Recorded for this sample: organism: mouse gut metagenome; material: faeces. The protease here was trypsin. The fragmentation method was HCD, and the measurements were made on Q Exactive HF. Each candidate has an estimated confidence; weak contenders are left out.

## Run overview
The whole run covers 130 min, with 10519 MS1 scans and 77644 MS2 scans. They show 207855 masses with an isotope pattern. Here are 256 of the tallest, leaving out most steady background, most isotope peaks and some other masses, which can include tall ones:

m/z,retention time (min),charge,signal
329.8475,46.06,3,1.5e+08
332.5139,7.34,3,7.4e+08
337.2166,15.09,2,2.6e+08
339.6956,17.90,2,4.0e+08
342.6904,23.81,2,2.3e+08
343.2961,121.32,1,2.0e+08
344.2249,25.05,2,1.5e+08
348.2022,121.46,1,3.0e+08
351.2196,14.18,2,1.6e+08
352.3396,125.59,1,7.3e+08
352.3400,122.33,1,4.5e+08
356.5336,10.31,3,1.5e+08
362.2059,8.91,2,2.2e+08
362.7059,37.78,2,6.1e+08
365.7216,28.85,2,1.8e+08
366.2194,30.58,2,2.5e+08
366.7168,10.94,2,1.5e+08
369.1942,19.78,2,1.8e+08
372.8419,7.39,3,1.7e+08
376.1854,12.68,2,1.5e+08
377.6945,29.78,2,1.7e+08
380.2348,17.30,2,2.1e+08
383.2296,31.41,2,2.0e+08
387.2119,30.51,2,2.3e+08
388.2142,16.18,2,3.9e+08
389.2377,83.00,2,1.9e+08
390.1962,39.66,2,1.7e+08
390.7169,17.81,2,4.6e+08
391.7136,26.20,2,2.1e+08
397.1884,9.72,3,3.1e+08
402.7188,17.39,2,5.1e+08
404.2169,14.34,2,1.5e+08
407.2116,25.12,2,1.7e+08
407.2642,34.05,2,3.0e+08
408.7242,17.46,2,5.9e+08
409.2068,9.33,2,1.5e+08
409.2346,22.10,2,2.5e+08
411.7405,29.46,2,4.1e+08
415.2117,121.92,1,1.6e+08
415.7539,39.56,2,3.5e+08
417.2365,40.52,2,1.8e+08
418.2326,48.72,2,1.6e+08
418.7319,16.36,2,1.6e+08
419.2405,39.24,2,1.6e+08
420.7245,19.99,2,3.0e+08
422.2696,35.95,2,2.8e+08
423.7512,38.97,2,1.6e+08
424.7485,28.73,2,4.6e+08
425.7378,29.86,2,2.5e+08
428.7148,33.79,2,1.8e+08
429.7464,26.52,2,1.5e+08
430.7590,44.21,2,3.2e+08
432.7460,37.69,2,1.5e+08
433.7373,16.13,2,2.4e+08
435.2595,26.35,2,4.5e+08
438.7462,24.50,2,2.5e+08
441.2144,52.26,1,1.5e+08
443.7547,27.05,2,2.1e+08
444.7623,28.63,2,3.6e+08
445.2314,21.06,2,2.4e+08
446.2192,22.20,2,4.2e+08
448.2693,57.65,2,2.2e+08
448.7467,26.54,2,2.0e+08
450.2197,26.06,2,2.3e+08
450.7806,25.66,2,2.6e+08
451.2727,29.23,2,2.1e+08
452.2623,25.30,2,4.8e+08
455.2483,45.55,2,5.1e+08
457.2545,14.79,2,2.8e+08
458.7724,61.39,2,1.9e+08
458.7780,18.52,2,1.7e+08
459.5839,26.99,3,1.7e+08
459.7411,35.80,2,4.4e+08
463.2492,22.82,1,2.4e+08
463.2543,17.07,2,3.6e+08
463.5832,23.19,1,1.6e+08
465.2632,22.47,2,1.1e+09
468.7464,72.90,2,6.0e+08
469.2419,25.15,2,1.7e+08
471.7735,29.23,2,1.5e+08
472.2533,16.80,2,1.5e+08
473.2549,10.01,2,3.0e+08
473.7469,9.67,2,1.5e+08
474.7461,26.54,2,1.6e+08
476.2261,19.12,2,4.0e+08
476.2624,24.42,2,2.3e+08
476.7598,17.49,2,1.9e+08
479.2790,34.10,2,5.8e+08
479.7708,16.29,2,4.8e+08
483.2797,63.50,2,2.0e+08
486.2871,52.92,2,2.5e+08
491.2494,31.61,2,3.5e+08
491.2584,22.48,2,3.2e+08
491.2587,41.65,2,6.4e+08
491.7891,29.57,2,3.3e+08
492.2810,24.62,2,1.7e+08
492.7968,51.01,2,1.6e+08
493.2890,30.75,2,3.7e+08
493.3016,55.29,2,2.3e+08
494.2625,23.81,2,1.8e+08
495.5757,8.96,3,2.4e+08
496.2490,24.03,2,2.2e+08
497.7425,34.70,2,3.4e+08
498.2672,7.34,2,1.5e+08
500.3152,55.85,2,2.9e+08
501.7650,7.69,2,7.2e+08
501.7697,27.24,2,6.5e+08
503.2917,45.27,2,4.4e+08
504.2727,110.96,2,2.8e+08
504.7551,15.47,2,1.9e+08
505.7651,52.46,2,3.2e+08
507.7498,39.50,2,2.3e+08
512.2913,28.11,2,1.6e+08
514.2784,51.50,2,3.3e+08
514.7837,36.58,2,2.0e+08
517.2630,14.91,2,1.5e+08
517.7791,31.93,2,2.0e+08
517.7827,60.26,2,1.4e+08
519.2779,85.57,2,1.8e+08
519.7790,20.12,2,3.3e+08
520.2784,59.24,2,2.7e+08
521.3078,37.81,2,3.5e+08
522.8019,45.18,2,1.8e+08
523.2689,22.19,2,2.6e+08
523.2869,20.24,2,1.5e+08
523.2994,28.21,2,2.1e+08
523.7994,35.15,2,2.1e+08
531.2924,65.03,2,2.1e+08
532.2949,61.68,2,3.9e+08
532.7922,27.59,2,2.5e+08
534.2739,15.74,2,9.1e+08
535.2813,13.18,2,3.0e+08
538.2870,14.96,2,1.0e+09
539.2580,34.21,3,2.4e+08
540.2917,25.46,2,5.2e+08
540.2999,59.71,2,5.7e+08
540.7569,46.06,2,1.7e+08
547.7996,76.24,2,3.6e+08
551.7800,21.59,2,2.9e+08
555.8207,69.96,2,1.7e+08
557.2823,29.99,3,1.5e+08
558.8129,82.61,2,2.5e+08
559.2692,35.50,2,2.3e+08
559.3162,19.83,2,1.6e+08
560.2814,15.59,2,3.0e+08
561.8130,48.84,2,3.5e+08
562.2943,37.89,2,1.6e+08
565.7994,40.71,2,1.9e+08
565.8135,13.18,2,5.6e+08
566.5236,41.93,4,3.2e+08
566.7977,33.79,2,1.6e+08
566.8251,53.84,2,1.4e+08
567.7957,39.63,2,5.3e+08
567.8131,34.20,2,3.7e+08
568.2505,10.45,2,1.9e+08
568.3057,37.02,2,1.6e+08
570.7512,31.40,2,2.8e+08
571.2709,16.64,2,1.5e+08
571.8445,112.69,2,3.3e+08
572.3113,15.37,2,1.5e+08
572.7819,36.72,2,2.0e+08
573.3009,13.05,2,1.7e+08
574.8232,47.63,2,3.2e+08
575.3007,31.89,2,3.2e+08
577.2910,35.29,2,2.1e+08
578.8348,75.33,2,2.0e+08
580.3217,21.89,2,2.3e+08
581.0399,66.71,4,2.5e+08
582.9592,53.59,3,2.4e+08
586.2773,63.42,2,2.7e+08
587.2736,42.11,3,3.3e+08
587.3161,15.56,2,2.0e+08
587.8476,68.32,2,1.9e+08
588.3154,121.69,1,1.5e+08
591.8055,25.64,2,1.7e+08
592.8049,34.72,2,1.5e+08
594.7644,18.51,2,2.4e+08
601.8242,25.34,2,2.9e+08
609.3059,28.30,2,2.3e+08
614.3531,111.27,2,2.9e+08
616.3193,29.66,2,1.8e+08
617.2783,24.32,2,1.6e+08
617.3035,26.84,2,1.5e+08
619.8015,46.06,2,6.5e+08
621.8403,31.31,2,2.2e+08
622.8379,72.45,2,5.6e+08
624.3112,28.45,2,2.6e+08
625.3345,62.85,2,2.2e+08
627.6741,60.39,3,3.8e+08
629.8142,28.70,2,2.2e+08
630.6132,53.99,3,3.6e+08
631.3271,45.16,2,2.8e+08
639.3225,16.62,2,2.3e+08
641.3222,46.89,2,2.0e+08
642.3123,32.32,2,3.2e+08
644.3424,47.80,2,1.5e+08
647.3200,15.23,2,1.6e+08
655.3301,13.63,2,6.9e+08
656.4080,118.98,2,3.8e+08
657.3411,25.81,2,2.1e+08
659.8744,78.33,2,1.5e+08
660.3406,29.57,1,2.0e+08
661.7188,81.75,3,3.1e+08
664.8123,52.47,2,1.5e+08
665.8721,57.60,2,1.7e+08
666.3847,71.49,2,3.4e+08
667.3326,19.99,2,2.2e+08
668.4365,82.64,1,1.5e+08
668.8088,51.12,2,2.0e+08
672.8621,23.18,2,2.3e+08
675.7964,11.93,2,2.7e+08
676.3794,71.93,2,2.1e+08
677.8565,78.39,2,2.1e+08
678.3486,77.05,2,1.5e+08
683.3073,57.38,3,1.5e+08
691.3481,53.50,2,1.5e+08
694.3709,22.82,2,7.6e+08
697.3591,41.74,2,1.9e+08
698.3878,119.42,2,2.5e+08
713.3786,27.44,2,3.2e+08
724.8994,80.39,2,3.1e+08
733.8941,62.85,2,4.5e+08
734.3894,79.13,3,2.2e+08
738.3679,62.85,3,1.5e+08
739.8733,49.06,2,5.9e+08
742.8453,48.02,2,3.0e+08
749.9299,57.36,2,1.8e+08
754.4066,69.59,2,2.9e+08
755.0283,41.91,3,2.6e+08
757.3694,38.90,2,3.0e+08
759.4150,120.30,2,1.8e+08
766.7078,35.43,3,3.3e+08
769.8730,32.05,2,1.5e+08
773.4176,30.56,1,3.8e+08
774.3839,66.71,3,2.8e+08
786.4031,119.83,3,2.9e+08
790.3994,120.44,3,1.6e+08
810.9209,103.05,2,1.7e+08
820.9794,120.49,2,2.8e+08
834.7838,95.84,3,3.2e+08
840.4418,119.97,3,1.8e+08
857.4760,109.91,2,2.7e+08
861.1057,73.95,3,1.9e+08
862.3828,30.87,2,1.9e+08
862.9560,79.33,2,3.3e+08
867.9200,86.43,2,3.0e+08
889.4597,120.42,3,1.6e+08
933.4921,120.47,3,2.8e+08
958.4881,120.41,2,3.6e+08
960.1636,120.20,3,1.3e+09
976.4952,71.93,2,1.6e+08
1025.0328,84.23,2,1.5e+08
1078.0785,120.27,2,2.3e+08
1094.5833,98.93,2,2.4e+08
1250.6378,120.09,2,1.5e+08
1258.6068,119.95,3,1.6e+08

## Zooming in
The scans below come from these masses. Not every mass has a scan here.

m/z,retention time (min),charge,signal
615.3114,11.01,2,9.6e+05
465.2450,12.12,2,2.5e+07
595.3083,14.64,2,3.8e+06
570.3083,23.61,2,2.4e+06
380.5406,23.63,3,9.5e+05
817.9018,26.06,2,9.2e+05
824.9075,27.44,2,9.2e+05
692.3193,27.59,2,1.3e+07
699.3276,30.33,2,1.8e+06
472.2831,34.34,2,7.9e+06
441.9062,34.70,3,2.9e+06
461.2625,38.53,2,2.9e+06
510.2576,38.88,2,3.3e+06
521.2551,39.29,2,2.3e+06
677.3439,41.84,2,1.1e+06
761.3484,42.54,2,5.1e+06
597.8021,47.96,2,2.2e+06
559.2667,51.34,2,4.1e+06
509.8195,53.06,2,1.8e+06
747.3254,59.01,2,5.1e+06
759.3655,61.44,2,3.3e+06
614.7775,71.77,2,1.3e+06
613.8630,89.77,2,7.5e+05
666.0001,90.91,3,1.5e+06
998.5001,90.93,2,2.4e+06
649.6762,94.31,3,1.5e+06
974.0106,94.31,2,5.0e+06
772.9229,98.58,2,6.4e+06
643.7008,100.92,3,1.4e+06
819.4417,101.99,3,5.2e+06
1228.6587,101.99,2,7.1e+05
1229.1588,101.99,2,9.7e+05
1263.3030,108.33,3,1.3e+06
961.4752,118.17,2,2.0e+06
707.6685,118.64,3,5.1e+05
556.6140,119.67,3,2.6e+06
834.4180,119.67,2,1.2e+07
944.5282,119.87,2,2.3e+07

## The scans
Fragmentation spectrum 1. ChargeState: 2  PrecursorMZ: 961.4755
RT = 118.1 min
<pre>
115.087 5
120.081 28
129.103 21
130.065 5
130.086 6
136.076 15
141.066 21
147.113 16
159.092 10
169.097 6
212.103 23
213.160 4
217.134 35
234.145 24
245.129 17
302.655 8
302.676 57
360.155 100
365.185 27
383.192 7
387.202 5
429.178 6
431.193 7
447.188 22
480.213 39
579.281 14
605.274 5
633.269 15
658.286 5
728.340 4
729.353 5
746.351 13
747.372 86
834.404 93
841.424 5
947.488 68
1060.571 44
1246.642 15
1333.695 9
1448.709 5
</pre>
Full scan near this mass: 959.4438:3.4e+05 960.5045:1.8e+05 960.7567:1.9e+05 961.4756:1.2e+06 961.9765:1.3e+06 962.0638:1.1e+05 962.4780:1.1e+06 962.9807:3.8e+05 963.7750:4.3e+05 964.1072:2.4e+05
Ranking: {"GTAPFDSWLLSPAVDMSK": "99%"}
Fragment matches:
147.113  y1
234.145  y2
365.185  y3
480.213  y4
579.281  y5
747.372  y7
834.404  y8
947.488  y9
1060.571  y10
1246.642  y11
1333.695  y12
1448.709  y13
129.103  y1-18
130.086  y1-17
141.066  b2-18
212.103  b3-18
658.286  b7-18
169.097  AP internal
217.134  PF-28 internal
245.129  PF internal
360.155  PFD internal
383.192  PAVD internal
387.202  SWL internal
431.193  APFD internal
447.188  PFDS internal
633.269  PFDSW internal
746.351  PFDSWL internal
120.081  imm. F
159.092  imm. W

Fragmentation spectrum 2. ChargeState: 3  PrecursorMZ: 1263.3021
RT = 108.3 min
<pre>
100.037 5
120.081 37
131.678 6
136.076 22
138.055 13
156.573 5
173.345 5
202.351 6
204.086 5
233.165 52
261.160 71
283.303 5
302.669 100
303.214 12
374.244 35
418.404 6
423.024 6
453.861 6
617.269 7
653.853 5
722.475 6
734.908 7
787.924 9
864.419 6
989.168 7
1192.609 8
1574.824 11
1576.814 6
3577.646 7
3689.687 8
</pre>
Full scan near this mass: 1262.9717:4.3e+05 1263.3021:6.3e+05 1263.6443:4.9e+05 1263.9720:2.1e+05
Ranking: {"FLLYTNENPNNYQIISATDPATINASNFQLDRK with an M+2 precursor": "40%", "FLLYTN[Deamidated]ENPNNYQIISATDPATINASNFQLDRK with an M+1 precursor": "5%"}
Fragment matches (first sequence):
303.214  y2
1192.609  y10
1574.824  y14
787.924  y14^2
261.160  b2
374.244  b3
864.419  b7-17
233.165  a2
617.269  PNNYQ internal
120.081  imm. F
136.076  imm. Y

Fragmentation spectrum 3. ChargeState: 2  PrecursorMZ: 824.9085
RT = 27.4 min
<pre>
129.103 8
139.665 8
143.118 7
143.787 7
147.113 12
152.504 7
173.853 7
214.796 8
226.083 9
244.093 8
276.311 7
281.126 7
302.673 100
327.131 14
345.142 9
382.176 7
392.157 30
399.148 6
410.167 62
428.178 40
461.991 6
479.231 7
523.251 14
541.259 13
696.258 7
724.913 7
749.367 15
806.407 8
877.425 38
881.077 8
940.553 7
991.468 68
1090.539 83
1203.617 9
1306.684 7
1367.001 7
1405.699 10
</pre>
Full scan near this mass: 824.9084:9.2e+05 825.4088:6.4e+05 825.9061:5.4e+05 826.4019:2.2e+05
Ranking: {"ENTTIVNGAGSSED[Methyl]IK": "60%", "ENTTIVNGAGSSE[Methyl]DIK": "30%"}
Fragment matches (first sequence):
147.113  y1
749.367  y7
877.425  y9
991.468  y10
1090.539  y11
1203.617  y12
244.093  b2
345.142  b3
129.103  y1-18
226.083  b2-18
327.131  b3-18
428.178  b4-18
541.259  b5-18

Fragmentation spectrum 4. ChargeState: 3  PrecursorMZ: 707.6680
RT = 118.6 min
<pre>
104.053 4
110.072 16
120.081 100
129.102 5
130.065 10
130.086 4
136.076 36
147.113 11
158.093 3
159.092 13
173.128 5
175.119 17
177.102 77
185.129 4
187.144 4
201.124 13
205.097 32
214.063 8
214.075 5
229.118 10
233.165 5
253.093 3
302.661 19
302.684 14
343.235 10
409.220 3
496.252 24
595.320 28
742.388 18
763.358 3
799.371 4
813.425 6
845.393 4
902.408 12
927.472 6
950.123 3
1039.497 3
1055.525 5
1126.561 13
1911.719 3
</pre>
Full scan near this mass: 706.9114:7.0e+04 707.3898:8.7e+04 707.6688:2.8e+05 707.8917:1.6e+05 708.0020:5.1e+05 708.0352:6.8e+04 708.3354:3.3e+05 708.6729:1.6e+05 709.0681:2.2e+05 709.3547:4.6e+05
Ranking: {"GFLDYFDHAQNAFVSAYR": "99%"}
Fragment matches:
175.119  y1
409.220  y3
496.252  y4
595.320  y5
742.388  y6
813.425  y7
927.472  y8
1055.525  y9
1126.561  y10
763.358  y13^2
902.408  y15^2
205.097  b2
158.093  y1-17
177.102  a2
201.124  LD-28 internal
229.118  LD internal
253.093  DH internal
110.072  imm. H
120.081  imm. F
136.076  imm. Y

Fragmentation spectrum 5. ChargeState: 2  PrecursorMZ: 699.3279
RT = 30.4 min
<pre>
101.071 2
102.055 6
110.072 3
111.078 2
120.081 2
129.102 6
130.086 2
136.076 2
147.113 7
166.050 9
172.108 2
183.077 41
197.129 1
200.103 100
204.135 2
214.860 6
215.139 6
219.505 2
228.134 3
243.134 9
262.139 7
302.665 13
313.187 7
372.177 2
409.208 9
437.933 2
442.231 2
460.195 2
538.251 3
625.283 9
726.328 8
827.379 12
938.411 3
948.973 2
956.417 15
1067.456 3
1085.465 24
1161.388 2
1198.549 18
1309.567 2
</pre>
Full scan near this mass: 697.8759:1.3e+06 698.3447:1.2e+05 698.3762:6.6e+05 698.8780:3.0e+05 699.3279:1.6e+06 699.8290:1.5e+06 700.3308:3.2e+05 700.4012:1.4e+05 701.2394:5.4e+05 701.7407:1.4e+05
Ranking: no reliable match

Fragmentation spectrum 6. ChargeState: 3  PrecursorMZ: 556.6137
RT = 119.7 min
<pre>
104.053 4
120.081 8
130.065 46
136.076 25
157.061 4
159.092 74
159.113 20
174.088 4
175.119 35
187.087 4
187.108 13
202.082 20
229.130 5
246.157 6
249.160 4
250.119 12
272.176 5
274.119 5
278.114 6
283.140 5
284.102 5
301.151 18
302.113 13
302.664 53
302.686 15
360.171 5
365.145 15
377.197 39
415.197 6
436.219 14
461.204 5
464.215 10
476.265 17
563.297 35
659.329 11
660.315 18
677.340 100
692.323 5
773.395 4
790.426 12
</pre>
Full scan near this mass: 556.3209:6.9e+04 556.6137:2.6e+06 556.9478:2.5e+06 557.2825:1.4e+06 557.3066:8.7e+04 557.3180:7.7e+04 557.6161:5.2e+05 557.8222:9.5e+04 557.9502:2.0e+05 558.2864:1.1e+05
Ranking: {"VSNYIDWINSVMAR": "99%"}
Fragment matches:
175.119  y1
246.157  y2
377.197  y3
476.265  y4
563.297  y5
677.340  y6
790.426  y7
187.108  b2
301.151  b3
464.215  b4
692.323  b6
229.130  y2-17
360.171  y3-17
659.329  y6-18
660.315  y6-17
773.395  y7-17
283.140  b3-18
159.113  a2
436.219  a4
174.088  SN-28 internal
202.082  SN internal
250.119  NY-28 internal
274.119  DW-28 internal
278.114  NY internal
302.113  DW internal
365.145  SNY internal
415.197  IDW internal
104.053  imm. M
136.076  imm. Y
159.092  imm. W

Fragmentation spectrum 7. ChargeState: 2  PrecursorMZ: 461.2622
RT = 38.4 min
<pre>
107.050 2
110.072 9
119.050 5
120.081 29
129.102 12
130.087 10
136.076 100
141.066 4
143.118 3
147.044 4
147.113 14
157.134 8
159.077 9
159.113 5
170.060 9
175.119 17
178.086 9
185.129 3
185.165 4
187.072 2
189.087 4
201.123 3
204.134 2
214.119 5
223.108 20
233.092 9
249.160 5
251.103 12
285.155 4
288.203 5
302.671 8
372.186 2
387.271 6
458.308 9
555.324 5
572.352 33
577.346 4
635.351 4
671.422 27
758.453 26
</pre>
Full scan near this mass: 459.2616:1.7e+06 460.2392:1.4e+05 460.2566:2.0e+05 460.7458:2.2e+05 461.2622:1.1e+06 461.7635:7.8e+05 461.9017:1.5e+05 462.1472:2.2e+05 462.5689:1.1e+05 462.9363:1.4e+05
Ranking: {"YSVNAVLR": "99%"}
Fragment matches:
175.119  y1
288.203  y2
387.271  y3
458.308  y4
572.352  y5
671.422  y6
758.453  y7
251.103  b2
555.324  y5-17
233.092  b2-18
223.108  a2
214.119  VN internal
285.155  VNA internal
372.186  SVNA internal
136.076  imm. Y

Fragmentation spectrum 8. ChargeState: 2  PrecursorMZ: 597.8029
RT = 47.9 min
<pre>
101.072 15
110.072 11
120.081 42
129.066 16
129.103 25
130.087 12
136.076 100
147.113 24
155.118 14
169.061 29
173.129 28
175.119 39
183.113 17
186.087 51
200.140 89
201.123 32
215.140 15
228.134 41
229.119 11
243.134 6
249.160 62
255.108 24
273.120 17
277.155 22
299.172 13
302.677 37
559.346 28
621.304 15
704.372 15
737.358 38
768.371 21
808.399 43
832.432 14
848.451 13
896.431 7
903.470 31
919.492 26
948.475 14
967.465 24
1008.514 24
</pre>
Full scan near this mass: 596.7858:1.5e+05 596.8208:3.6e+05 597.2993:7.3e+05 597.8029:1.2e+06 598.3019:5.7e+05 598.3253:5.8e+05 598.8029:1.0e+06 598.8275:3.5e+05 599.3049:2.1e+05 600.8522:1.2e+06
Ranking: {"GQSLAGYLNDR with an M+1 precursor": "99%"}
Fragment matches:
175.119  y1
737.358  y6
808.399  y7
1008.514  y9
186.087  b2
273.120  b3
903.470  y8-18
169.061  b2-17
255.108  b3-18
101.072  imm. Q
136.076  imm. Y

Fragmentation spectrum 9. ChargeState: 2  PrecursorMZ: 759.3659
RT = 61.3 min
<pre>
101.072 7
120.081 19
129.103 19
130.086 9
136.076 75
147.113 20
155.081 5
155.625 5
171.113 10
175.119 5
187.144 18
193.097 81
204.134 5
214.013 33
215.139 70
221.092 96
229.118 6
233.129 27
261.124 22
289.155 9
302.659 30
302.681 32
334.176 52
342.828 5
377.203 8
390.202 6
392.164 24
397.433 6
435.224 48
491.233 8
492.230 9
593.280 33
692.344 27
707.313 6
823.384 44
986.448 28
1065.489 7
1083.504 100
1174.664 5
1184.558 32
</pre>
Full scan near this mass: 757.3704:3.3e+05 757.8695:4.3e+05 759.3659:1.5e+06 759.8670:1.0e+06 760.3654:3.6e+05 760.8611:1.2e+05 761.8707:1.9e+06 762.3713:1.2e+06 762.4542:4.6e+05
Ranking: {"GYITPYMVTDTEK": "99%"}
Fragment matches:
147.113  y1
377.203  y3
492.230  y4
593.280  y5
692.344  y6
823.384  y7
986.448  y8
1083.504  y9
1184.558  y10
221.092  b2
334.176  b3
435.224  b4
129.103  y1-18
130.086  y1-17
1065.489  y9-18
193.097  a2
187.144  IT-28 internal
215.139  IT internal
233.129  PY-28 internal
261.124  PY internal
392.164  PYM internal
491.233  PYMV internal
136.076  imm. Y

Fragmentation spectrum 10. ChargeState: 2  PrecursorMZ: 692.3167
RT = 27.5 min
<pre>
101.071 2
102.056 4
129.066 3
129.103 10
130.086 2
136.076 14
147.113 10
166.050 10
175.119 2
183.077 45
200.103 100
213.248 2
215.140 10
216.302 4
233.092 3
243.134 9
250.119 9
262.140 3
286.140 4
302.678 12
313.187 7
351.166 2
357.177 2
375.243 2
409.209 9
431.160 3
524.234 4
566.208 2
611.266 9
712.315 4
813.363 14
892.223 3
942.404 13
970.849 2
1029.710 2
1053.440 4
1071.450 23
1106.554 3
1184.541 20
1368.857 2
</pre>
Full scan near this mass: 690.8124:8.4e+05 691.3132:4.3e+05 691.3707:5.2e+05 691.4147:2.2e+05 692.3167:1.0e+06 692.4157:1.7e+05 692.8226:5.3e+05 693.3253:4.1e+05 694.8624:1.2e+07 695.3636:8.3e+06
Ranking: {"AQIEETSSEFDK": "99%"}
Fragment matches:
147.113  y1
262.140  y2
409.209  y3
712.315  y6
813.363  y7
942.404  y8
1071.450  y9
1184.541  y10
200.103  b2
313.187  b3
129.103  y1-18
130.086  y1-17
1053.440  y9-18
183.077  b2-17
215.140  IE-28 internal
243.134  IE internal
101.071  imm. Q
102.056  imm. E

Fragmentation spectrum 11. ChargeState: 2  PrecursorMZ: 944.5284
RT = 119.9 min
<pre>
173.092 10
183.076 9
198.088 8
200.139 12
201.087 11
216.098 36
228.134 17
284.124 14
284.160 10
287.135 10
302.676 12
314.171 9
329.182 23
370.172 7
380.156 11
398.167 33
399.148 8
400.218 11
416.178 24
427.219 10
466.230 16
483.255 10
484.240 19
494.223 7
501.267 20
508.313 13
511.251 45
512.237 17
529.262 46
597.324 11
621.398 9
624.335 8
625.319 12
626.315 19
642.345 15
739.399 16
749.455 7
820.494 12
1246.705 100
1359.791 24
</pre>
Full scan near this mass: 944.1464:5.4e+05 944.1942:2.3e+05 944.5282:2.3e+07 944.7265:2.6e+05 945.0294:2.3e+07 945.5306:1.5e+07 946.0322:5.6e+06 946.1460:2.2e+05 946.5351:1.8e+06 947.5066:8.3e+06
Ranking: {"EATNILPSEIAQITFLK": "99%"}
Fragment matches:
508.313  y4
621.398  y5
749.455  y6
820.494  y7
1246.705  y11
1359.791  y12
201.087  b2
416.178  b4
529.262  b5
642.345  b6
739.399  b7
183.076  b2-18
284.124  b3-18
398.167  b4-18
399.148  b4-17
511.251  b5-18
512.237  b5-17
624.335  b6-18
625.319  b6-17
173.092  a2
501.267  a5
198.088  TN-18 internal
200.139  NI-28 internal
216.098  TN internal
228.134  NI internal
287.135  ATN internal
314.171  EIA internal
329.182  TNI internal
400.218  ATNI internal
427.219  LPSE internal
626.315  PSEIAQ internal

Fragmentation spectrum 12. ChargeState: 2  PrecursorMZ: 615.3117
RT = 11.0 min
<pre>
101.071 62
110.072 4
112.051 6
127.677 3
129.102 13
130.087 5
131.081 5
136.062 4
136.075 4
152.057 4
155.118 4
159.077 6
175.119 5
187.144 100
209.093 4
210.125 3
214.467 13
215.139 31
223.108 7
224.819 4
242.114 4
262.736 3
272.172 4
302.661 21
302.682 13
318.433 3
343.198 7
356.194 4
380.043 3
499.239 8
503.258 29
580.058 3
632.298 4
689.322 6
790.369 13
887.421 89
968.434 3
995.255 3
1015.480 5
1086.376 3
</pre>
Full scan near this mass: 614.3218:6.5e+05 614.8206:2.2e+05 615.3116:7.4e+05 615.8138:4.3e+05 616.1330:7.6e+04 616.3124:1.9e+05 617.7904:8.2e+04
Ranking: {"TIQPTGEGSSPR": "99%"}
Fragment matches:
175.119  y1
272.172  y2
503.258  y5
632.298  y6
689.322  y7
790.369  y8
887.421  y9
1015.480  y10
215.139  b2
343.198  b3
499.239  y10-18^2
187.144  a2
131.081  TG-28 internal
159.077  TG internal
101.071  imm. Q

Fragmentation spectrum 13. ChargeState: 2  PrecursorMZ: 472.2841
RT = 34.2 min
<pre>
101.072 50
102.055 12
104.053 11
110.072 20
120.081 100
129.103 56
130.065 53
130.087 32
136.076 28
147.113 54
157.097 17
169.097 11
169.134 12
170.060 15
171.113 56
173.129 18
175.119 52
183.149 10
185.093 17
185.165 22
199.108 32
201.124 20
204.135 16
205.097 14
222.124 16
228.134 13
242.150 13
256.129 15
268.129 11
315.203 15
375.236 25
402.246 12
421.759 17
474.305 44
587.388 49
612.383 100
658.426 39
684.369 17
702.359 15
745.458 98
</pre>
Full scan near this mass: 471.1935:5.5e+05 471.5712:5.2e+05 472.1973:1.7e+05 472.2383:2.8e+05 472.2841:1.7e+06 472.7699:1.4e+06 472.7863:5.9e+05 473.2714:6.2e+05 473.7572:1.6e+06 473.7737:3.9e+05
Ranking: {"TPSALVLSR": "99%"}
Fragment matches:
175.119  y1
375.236  y3
474.305  y4
587.388  y5
658.426  y6
745.458  y7
421.759  y8^2
199.108  b2
268.129  b3-18
171.113  a2
256.129  PSA internal

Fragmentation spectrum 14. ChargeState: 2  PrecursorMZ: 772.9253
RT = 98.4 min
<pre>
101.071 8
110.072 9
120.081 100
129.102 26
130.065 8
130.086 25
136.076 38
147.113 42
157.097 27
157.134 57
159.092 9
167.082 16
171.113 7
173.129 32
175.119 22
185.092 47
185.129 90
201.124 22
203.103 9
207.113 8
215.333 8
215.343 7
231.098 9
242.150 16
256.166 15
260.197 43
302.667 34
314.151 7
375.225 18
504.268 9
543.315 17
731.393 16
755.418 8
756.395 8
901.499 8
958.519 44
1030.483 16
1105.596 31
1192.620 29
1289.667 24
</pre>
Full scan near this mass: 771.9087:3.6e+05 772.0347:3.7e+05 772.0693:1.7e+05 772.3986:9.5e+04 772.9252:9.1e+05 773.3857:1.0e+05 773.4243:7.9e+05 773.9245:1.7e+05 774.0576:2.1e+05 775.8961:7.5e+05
Ranking: {"ALGPTFGGINLEDIK": "99%"}
Fragment matches:
147.113  y1
260.197  y2
375.225  y3
504.268  y4
731.393  y6
901.499  y8
958.519  y9
1105.596  y10
185.129  b2
242.150  b3
129.102  y1-18
130.086  y1-17
157.134  a2
171.113  LG internal
120.081  imm. F

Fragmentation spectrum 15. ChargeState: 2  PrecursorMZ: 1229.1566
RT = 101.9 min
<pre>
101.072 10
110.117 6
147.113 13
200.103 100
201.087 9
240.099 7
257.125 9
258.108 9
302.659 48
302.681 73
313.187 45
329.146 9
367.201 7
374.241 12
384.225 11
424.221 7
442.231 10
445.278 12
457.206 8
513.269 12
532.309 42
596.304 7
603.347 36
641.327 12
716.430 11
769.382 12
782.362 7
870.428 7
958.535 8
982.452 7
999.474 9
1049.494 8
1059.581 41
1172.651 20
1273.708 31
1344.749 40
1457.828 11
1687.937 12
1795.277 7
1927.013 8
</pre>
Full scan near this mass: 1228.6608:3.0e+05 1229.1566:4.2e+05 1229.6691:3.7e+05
Ranking: {"AQIAEQQTEIATLTNQLASANIK with an M+1 precursor": "99%"}
Fragment matches:
147.113  y1
374.241  y3
445.278  y4
532.309  y5
603.347  y6
716.430  y7
958.535  y9
1059.581  y10
1273.708  y12
1344.749  y13
1457.828  y14
1687.937  y16
200.103  b2
313.187  b3
384.225  b4
513.269  b5
641.327  b6
769.382  b7
870.428  b8
999.474  b9
1927.013  y18-17
367.201  b4-17
982.452  b9-17
201.087  AE internal
240.099  EQ-18 internal
257.125  QQ internal
258.108  EQ internal
329.146  AEQ internal
442.231  QIAE internal
457.206  AEQQ internal
101.072  imm. Q

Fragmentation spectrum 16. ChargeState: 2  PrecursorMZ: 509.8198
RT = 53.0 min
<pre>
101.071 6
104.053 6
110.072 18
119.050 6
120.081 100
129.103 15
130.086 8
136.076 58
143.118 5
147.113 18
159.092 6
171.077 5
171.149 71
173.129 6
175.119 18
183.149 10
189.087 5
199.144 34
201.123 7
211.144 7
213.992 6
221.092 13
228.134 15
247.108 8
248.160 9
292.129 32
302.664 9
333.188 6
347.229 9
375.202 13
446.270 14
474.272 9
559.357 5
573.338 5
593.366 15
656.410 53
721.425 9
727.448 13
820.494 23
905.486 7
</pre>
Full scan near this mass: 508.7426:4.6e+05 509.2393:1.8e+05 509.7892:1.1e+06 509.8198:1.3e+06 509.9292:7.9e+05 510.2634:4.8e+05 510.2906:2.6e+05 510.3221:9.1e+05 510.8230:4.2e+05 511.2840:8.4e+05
Ranking: {"VVVQFVVTK": "99%"}
Fragment matches:
147.113  y1
248.160  y2
347.229  y3
593.366  y5
721.425  y6
820.494  y7
199.144  b2
573.338  b5
129.103  y1-18
130.086  y1-17
171.149  a2
173.129  VT-28 internal
201.123  VT internal
228.134  VQ internal
375.202  VQF internal
474.272  VVQF internal
101.071  imm. Q
120.081  imm. F

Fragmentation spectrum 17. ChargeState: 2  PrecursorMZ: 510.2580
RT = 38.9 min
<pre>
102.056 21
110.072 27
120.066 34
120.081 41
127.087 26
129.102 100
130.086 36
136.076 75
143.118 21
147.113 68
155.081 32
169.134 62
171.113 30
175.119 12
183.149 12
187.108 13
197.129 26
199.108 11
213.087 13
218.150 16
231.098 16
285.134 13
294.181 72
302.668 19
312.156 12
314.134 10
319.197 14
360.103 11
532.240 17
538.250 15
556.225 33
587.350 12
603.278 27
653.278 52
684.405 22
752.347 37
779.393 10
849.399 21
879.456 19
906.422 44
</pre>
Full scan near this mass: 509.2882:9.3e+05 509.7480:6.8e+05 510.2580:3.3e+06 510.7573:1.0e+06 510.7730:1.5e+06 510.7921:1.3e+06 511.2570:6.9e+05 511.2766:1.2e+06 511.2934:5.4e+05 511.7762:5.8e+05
Ranking: {"IGPVDEDFK": "99%"}
Fragment matches:
147.113  y1
294.181  y2
538.250  y4
653.278  y5
752.347  y6
849.399  y7
906.422  y8
171.113  b2
129.102  y1-18
130.086  y1-17
143.118  a2
312.156  PVD internal
360.103  DED internal
556.225  PVDED internal
102.056  imm. E
120.081  imm. F

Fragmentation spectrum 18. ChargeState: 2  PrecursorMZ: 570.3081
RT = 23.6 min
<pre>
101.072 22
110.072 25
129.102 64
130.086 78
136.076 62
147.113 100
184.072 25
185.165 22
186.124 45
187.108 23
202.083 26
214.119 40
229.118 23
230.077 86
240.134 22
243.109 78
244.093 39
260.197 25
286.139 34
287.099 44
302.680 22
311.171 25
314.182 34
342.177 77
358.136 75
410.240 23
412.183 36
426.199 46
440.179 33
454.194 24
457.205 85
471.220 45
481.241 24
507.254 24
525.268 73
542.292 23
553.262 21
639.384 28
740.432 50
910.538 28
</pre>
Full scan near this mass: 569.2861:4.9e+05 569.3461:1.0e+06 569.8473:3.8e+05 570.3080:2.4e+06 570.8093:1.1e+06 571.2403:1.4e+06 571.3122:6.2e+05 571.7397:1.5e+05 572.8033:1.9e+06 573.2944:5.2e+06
Ranking: {"NDGLTHEIIK": "99%"}
Fragment matches:
147.113  y1
260.197  y2
639.384  y5
740.432  y6
910.538  y8
230.077  b2
287.099  b3
129.102  y1-18
130.086  y1-17
202.083  a2
286.139  DGL internal
481.241  LTHE internal
110.072  imm. H

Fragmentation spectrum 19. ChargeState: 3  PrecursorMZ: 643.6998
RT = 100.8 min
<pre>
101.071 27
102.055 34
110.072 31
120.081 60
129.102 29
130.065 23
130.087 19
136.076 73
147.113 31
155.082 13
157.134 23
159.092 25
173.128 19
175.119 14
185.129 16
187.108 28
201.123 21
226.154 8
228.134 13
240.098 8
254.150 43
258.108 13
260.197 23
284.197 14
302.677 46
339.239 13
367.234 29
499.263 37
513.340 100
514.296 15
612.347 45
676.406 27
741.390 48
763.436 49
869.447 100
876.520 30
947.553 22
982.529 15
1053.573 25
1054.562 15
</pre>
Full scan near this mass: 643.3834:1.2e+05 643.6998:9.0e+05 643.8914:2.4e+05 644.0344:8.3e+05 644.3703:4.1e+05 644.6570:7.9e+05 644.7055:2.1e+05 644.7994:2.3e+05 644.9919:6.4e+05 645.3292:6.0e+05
Ranking: {"RLNDLEQLALSYPGVIK": "99%"}
Fragment matches:
147.113  y1
260.197  y2
513.340  y5
676.406  y6
763.436  y7
876.520  y8
947.553  y9
499.263  b4
612.347  b5
741.390  b6
869.447  b7
982.529  b8
1053.573  b9
129.102  y1-18
130.087  y1-17
155.082  PG internal
157.134  LA-28 internal
173.128  LS-28 internal
185.129  LA internal
201.123  LS internal
228.134  LN internal
240.098  EQ-18 internal
254.150  PGV internal
258.108  EQ internal
367.234  PGVI internal
101.071  imm. Q
102.055  imm. E
136.076  imm. Y

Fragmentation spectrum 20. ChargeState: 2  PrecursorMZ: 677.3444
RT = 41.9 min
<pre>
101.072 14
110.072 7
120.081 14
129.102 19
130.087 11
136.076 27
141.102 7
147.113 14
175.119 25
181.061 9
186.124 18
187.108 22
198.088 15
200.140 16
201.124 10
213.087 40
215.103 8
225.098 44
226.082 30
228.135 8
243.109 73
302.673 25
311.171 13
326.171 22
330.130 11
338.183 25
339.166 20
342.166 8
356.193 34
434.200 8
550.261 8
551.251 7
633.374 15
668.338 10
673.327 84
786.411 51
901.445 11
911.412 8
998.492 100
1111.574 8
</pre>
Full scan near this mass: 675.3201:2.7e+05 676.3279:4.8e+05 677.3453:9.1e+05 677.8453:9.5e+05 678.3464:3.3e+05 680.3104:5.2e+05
Ranking: {"QNLPDLPAASGDR": "99%"}
Fragment matches:
175.119  y1
434.200  y4
673.327  y7
786.411  y8
901.445  y9
998.492  y10
1111.574  y11
243.109  b2
356.193  b3
225.098  b2-18
226.082  b2-17
338.183  b3-18
339.166  b3-17
550.261  b5-18
551.251  b5-17
101.072  a1
668.338  parent-18^2
200.140  NL-28 internal
213.087  PD internal
228.135  NL internal
326.171  LPD internal

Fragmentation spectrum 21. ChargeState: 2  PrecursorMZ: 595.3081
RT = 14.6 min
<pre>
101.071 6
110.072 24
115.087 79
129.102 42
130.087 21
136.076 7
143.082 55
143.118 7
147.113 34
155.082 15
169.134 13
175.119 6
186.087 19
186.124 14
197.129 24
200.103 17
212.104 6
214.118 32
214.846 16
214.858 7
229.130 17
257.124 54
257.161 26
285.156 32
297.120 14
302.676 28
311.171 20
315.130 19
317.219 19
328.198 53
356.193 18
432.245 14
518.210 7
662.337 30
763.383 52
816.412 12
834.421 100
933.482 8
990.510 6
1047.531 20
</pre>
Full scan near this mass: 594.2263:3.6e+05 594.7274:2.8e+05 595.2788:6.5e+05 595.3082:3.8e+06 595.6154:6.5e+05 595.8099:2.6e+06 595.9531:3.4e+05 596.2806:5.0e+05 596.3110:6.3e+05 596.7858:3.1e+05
Ranking: {"AAGGVSRMSD[Methyl]PK": "25%", "AAGGVSR[Methyl]MSDPK": "10%"}
Fragment matches (first sequence):
147.113  y1
834.421  y7
933.482  y8
990.510  y9
1047.531  y10
143.082  b2
200.103  b3
257.124  b4
356.193  b5
129.102  y1-18
130.087  y1-17
115.087  a2
229.130  a4
328.198  a5
186.087  AGG internal
214.118  GGV internal
285.156  AGGV internal

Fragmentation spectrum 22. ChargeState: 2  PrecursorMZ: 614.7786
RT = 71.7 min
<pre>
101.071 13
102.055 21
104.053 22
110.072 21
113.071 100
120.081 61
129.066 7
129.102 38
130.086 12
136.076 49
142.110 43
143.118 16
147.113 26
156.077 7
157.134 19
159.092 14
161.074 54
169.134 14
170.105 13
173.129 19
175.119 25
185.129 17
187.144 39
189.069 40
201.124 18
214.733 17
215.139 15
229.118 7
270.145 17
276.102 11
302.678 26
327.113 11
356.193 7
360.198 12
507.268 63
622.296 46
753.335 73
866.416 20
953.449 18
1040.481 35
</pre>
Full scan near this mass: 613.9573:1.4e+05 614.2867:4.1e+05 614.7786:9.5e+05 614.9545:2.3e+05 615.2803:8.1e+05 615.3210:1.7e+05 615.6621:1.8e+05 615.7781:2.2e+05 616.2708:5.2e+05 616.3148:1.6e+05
Ranking: {"GMSSLMDFANR": "99%"}
Fragment matches:
175.119  y1
360.198  y3
507.268  y4
622.296  y5
753.335  y6
866.416  y7
953.449  y8
1040.481  y9
189.069  b2
276.102  b3
161.074  a2
173.129  SL-28 internal
201.124  SL internal
104.053  imm. M
120.081  imm. F

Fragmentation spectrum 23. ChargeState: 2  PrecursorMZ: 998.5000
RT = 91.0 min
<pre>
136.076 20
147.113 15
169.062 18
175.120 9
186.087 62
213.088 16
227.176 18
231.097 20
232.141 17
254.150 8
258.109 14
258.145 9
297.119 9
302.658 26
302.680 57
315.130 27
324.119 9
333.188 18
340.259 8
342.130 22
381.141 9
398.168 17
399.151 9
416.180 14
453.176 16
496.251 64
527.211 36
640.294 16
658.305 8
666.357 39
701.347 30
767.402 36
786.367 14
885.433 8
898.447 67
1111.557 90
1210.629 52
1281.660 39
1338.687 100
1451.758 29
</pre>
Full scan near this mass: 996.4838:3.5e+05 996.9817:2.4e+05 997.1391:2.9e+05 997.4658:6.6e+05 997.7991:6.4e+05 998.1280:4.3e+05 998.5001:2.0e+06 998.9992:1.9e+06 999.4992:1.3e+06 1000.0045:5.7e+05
Ranking: {"GQETELGAVNVMTGIYTGR": "99%"}
Fragment matches:
175.120  y1
232.141  y2
333.188  y3
496.251  y4
666.357  y6
767.402  y7
898.447  y8
1111.557  y10
1210.629  y11
1281.660  y12
1338.687  y13
1451.758  y14
186.087  b2
315.130  b3
416.180  b4
658.305  b6
786.367  b8
885.433  b9
169.062  b2-17
297.119  b3-18
398.168  b4-18
399.151  b4-17
527.211  b5-18
640.294  b6-18
213.088  ET-18 internal
231.097  ET internal
258.109  QE internal
136.076  imm. Y

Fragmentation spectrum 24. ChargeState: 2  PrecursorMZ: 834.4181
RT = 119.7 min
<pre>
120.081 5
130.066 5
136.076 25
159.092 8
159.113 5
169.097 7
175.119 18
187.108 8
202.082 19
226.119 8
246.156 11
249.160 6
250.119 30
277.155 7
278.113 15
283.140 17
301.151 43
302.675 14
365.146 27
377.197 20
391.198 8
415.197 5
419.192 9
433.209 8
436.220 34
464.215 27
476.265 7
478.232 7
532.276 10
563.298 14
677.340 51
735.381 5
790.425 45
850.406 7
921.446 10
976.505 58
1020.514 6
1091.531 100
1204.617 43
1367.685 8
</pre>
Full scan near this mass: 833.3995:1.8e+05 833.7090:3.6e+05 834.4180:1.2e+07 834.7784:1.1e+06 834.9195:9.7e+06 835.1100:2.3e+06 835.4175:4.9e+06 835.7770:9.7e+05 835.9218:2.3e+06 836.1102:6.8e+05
The same neutral mass as scan 6, in a different charge state and at about the same time. Recurring here: that scan's b4, y1, y2, y3, y4, y5, y6 and y7.
Ranking: {"VSNYIDWINSVMAR": "99%"}
Fragment matches:
175.119  y1
246.156  y2
377.197  y3
476.265  y4
563.298  y5
677.340  y6
790.425  y7
976.505  y8
1091.531  y9
1204.617  y10
1367.685  y11
187.108  b2
301.151  b3
464.215  b4
169.097  b2-18
283.140  b3-18
159.113  a2
436.220  a4
202.082  SN internal
249.160  YI-28 internal
250.119  NY-28 internal
277.155  YI internal
278.113  NY internal
365.146  SNY internal
391.198  NYI internal
415.197  IDW internal
478.232  SNYI internal
136.076  imm. Y
159.092  imm. W
Further peaks fit a co-eluting peptide: LEGGVVQIAAGYPAGVVADTMTNLR, charge 3, m/z 834.78; its peaks: y6 735.381, y7 850.406, y8 921.446, y9 1020.514

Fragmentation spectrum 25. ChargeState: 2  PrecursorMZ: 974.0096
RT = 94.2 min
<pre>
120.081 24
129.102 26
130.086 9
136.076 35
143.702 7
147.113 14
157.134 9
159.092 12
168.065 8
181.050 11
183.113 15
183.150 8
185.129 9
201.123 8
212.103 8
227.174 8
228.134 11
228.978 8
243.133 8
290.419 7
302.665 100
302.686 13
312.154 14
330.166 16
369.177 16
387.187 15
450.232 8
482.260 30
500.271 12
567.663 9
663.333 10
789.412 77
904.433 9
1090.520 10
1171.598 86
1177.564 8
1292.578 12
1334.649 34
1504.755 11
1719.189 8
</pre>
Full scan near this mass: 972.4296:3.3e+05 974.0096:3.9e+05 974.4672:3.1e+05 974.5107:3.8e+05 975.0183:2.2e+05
Ranking: {"ISELGIYPAVDPLESTSR": "99%"}
Fragment matches:
450.232  y4
789.412  y7
904.433  y8
1171.598  y11
1334.649  y12
1504.755  y14
201.123  b2
330.166  b3
500.271  b5
183.113  b2-18
312.154  b3-18
482.260  b5-18
243.133  EL internal
387.187  SELG internal
136.076  imm. Y

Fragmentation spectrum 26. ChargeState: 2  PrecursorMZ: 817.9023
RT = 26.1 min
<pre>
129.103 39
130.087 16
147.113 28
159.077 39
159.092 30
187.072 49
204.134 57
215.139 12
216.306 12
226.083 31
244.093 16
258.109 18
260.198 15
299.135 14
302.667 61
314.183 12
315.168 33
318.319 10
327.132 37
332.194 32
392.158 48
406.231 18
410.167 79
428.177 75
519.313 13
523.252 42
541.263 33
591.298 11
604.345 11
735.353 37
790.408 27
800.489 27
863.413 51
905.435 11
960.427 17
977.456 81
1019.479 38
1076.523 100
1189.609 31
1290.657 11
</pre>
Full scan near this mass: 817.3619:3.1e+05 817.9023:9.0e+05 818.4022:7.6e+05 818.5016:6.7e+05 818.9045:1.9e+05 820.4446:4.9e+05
Ranking: {"ENTTIVNGAGSSEDIK": "99%"}
Fragment matches:
147.113  y1
260.198  y2
591.298  y5
735.353  y7
863.413  y9
977.456  y10
1076.523  y11
1189.609  y12
1290.657  y13
244.093  b2
129.103  y1-18
130.087  y1-17
960.427  y10-17
226.083  b2-18
327.132  b3-18
428.177  b4-18
541.263  b5-18
215.139  TI internal

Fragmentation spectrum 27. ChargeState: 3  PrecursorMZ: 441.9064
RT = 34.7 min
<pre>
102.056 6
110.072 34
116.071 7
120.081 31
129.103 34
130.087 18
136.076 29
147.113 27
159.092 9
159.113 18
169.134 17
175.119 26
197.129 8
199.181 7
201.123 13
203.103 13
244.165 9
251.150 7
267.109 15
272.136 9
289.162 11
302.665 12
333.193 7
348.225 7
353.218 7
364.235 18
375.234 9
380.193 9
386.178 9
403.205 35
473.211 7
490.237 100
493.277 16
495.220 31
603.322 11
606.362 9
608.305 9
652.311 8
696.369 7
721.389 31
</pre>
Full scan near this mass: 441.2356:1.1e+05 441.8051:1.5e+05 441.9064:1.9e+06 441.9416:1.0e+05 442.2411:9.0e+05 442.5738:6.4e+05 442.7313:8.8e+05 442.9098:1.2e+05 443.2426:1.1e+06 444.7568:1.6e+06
Ranking: {"LLHELDGKENR": "99%"}
Fragment matches:
175.119  y1
289.162  y2
603.322  y5
364.235  b3
493.277  b4
606.362  b5
721.389  b6
272.136  y2-17
199.181  a2
380.193  LHE internal
495.220  HELD internal
102.056  imm. E
110.072  imm. H

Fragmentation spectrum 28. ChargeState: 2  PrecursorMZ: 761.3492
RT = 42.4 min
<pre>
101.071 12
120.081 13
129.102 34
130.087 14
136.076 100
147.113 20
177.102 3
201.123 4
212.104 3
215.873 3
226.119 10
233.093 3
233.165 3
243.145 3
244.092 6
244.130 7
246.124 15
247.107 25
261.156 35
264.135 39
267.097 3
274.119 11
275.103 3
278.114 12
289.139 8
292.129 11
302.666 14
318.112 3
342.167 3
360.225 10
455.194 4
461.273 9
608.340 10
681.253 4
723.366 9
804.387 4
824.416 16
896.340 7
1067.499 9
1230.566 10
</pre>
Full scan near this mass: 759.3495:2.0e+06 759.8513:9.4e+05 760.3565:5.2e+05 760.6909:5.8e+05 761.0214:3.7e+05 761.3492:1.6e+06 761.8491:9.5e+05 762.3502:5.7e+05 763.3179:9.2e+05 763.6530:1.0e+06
Ranking: {"QYYNETDFTVNK": "99%"}
Fragment matches:
147.113  y1
261.156  y2
360.225  y3
461.273  y4
608.340  y5
723.366  y6
824.416  y7
1067.499  y9
1230.566  y10
292.129  b2
455.194  b3
129.102  y1-18
130.087  y1-17
243.145  y2-18
244.130  y2-17
274.119  b2-18
275.103  b2-17
681.253  b5-17
896.340  b7-18
101.071  a1
264.135  a2
201.123  TV internal
244.092  NE internal
278.114  YN internal
120.081  imm. F
136.076  imm. Y

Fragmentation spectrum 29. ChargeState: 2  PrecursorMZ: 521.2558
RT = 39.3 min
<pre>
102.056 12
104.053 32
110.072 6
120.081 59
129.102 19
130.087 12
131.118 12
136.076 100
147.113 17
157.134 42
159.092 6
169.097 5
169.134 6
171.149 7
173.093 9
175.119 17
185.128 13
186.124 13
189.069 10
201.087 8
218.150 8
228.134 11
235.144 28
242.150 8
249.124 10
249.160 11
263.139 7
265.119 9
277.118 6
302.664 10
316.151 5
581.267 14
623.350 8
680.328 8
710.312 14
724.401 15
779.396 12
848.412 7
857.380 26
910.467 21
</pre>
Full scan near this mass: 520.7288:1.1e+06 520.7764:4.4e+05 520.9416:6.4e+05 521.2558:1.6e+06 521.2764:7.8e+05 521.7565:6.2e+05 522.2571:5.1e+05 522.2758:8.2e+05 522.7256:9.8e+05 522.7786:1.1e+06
Ranking: {"MGETSTLFR": "99%"}
Fragment matches:
175.119  y1
623.350  y5
724.401  y6
910.467  y8
189.069  b2
102.056  imm. E
104.053  imm. M
120.081  imm. F

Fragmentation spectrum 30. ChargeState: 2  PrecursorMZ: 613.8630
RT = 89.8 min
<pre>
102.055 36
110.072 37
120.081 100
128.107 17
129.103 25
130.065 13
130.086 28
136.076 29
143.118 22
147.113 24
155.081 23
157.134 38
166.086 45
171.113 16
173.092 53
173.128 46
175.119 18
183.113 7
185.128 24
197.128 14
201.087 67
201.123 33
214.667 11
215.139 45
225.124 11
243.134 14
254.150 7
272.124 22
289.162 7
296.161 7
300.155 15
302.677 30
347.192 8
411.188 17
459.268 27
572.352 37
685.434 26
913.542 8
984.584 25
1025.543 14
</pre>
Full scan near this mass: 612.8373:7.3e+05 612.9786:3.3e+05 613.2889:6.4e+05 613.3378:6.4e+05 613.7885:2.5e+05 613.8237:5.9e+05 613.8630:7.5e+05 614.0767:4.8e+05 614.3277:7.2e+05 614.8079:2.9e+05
Ranking: {"EIADLLIAVNR": "35%", "EIADILLAVNR": "30%", "EIADLLLAVNR": "30%"}
Fragment matches (first sequence):
175.119  y1
289.162  y2
459.268  y4
572.352  y5
685.434  y6
913.542  y8
984.584  y9
243.134  b2
225.124  b2-18
296.161  b3-18
411.188  b4-18
102.055  a1
215.139  a2
300.155  IAD internal

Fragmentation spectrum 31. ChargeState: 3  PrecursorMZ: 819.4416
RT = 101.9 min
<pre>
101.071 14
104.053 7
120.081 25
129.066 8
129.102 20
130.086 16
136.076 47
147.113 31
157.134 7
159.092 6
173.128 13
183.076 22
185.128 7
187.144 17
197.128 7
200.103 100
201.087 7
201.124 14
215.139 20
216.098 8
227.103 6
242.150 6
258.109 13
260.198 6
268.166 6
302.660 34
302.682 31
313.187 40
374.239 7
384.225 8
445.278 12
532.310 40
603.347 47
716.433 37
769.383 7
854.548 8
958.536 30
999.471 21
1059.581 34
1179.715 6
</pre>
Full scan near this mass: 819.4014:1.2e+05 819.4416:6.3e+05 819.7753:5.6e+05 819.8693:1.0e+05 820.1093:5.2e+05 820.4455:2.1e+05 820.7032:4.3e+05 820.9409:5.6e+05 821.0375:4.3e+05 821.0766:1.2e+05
Ranking: {"AQIAEQQTEIATLTNQLASANIK": "99%"}
Fragment matches:
147.113  y1
260.198  y2
374.239  y3
445.278  y4
532.310  y5
603.347  y6
716.433  y7
958.536  y9
1059.581  y10
200.103  b2
313.187  b3
384.225  b4
769.383  b7
999.471  b9
129.102  y1-18
130.086  y1-17
183.076  b2-17
157.134  IA-28 internal
185.128  IA internal
187.144  TL-28 internal
197.128  TL-18 internal
201.087  AE internal
215.139  TL internal
216.098  TN internal
242.150  QI internal
258.109  EQ internal
101.071  imm. Q

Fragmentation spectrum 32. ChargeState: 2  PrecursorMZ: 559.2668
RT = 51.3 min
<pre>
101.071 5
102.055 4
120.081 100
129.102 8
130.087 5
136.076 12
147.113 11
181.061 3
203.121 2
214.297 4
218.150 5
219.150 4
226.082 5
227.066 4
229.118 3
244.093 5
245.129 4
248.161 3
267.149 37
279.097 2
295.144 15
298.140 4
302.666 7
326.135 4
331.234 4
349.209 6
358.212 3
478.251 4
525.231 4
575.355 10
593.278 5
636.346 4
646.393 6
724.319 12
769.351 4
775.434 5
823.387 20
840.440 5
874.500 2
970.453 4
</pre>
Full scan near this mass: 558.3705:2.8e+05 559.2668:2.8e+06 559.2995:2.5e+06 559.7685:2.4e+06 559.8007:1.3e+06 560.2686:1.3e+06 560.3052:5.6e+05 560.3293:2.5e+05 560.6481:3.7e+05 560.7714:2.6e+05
Ranking: no reliable match

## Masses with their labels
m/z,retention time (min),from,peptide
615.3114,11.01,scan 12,TIQPTGEGSSPR
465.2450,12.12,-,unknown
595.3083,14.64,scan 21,AAGGVSRMSD[Methyl]PK (only a guess)
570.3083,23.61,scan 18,NDGLTHEIIK
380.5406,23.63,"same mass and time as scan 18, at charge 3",NDGLTHEIIK
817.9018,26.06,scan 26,ENTTIVNGAGSSEDIK
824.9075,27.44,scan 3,ENTTIVNGAGSSED[Methyl]IK (site uncertain)
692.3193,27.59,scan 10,AQIEETSSEFDK
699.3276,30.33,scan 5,unknown
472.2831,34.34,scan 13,TPSALVLSR
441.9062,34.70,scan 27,LLHELDGKENR
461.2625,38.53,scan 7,YSVNAVLR
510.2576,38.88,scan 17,IGPVDEDFK
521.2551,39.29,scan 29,MGETSTLFR
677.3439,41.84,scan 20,QNLPDLPAASGDR
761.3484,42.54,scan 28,QYYNETDFTVNK
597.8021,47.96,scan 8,GQSLAGYLNDR with an M+1 precursor
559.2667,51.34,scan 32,unknown
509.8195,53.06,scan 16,VVVQFVVTK
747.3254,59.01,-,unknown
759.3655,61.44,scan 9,GYITPYMVTDTEK
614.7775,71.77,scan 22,GMSSLMDFANR
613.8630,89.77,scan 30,EIADLLIAVNR (I or L uncertain)
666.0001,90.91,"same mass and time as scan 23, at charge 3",GQETELGAVNVMTGIYTGR
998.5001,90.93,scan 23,GQETELGAVNVMTGIYTGR
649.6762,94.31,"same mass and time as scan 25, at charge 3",ISELGIYPAVDPLESTSR
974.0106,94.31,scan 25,ISELGIYPAVDPLESTSR
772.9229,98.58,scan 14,ALGPTFGGINLEDIK
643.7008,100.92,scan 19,RLNDLEQLALSYPGVIK
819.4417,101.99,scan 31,AQIAEQQTEIATLTNQLASANIK
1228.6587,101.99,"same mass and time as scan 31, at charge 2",AQIAEQQTEIATLTNQLASANIK
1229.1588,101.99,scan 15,AQIAEQQTEIATLTNQLASANIK with an M+1 precursor
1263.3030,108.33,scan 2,FLLYTNENPNNYQIISATDPATINASNFQLDRK with an M+2 precursor (only a guess)
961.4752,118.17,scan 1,GTAPFDSWLLSPAVDMSK
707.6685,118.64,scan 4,GFLDYFDHAQNAFVSAYR
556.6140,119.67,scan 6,VSNYIDWINSVMAR
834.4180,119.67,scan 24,VSNYIDWINSVMAR
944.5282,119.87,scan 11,EATNILPSEIAQITFLK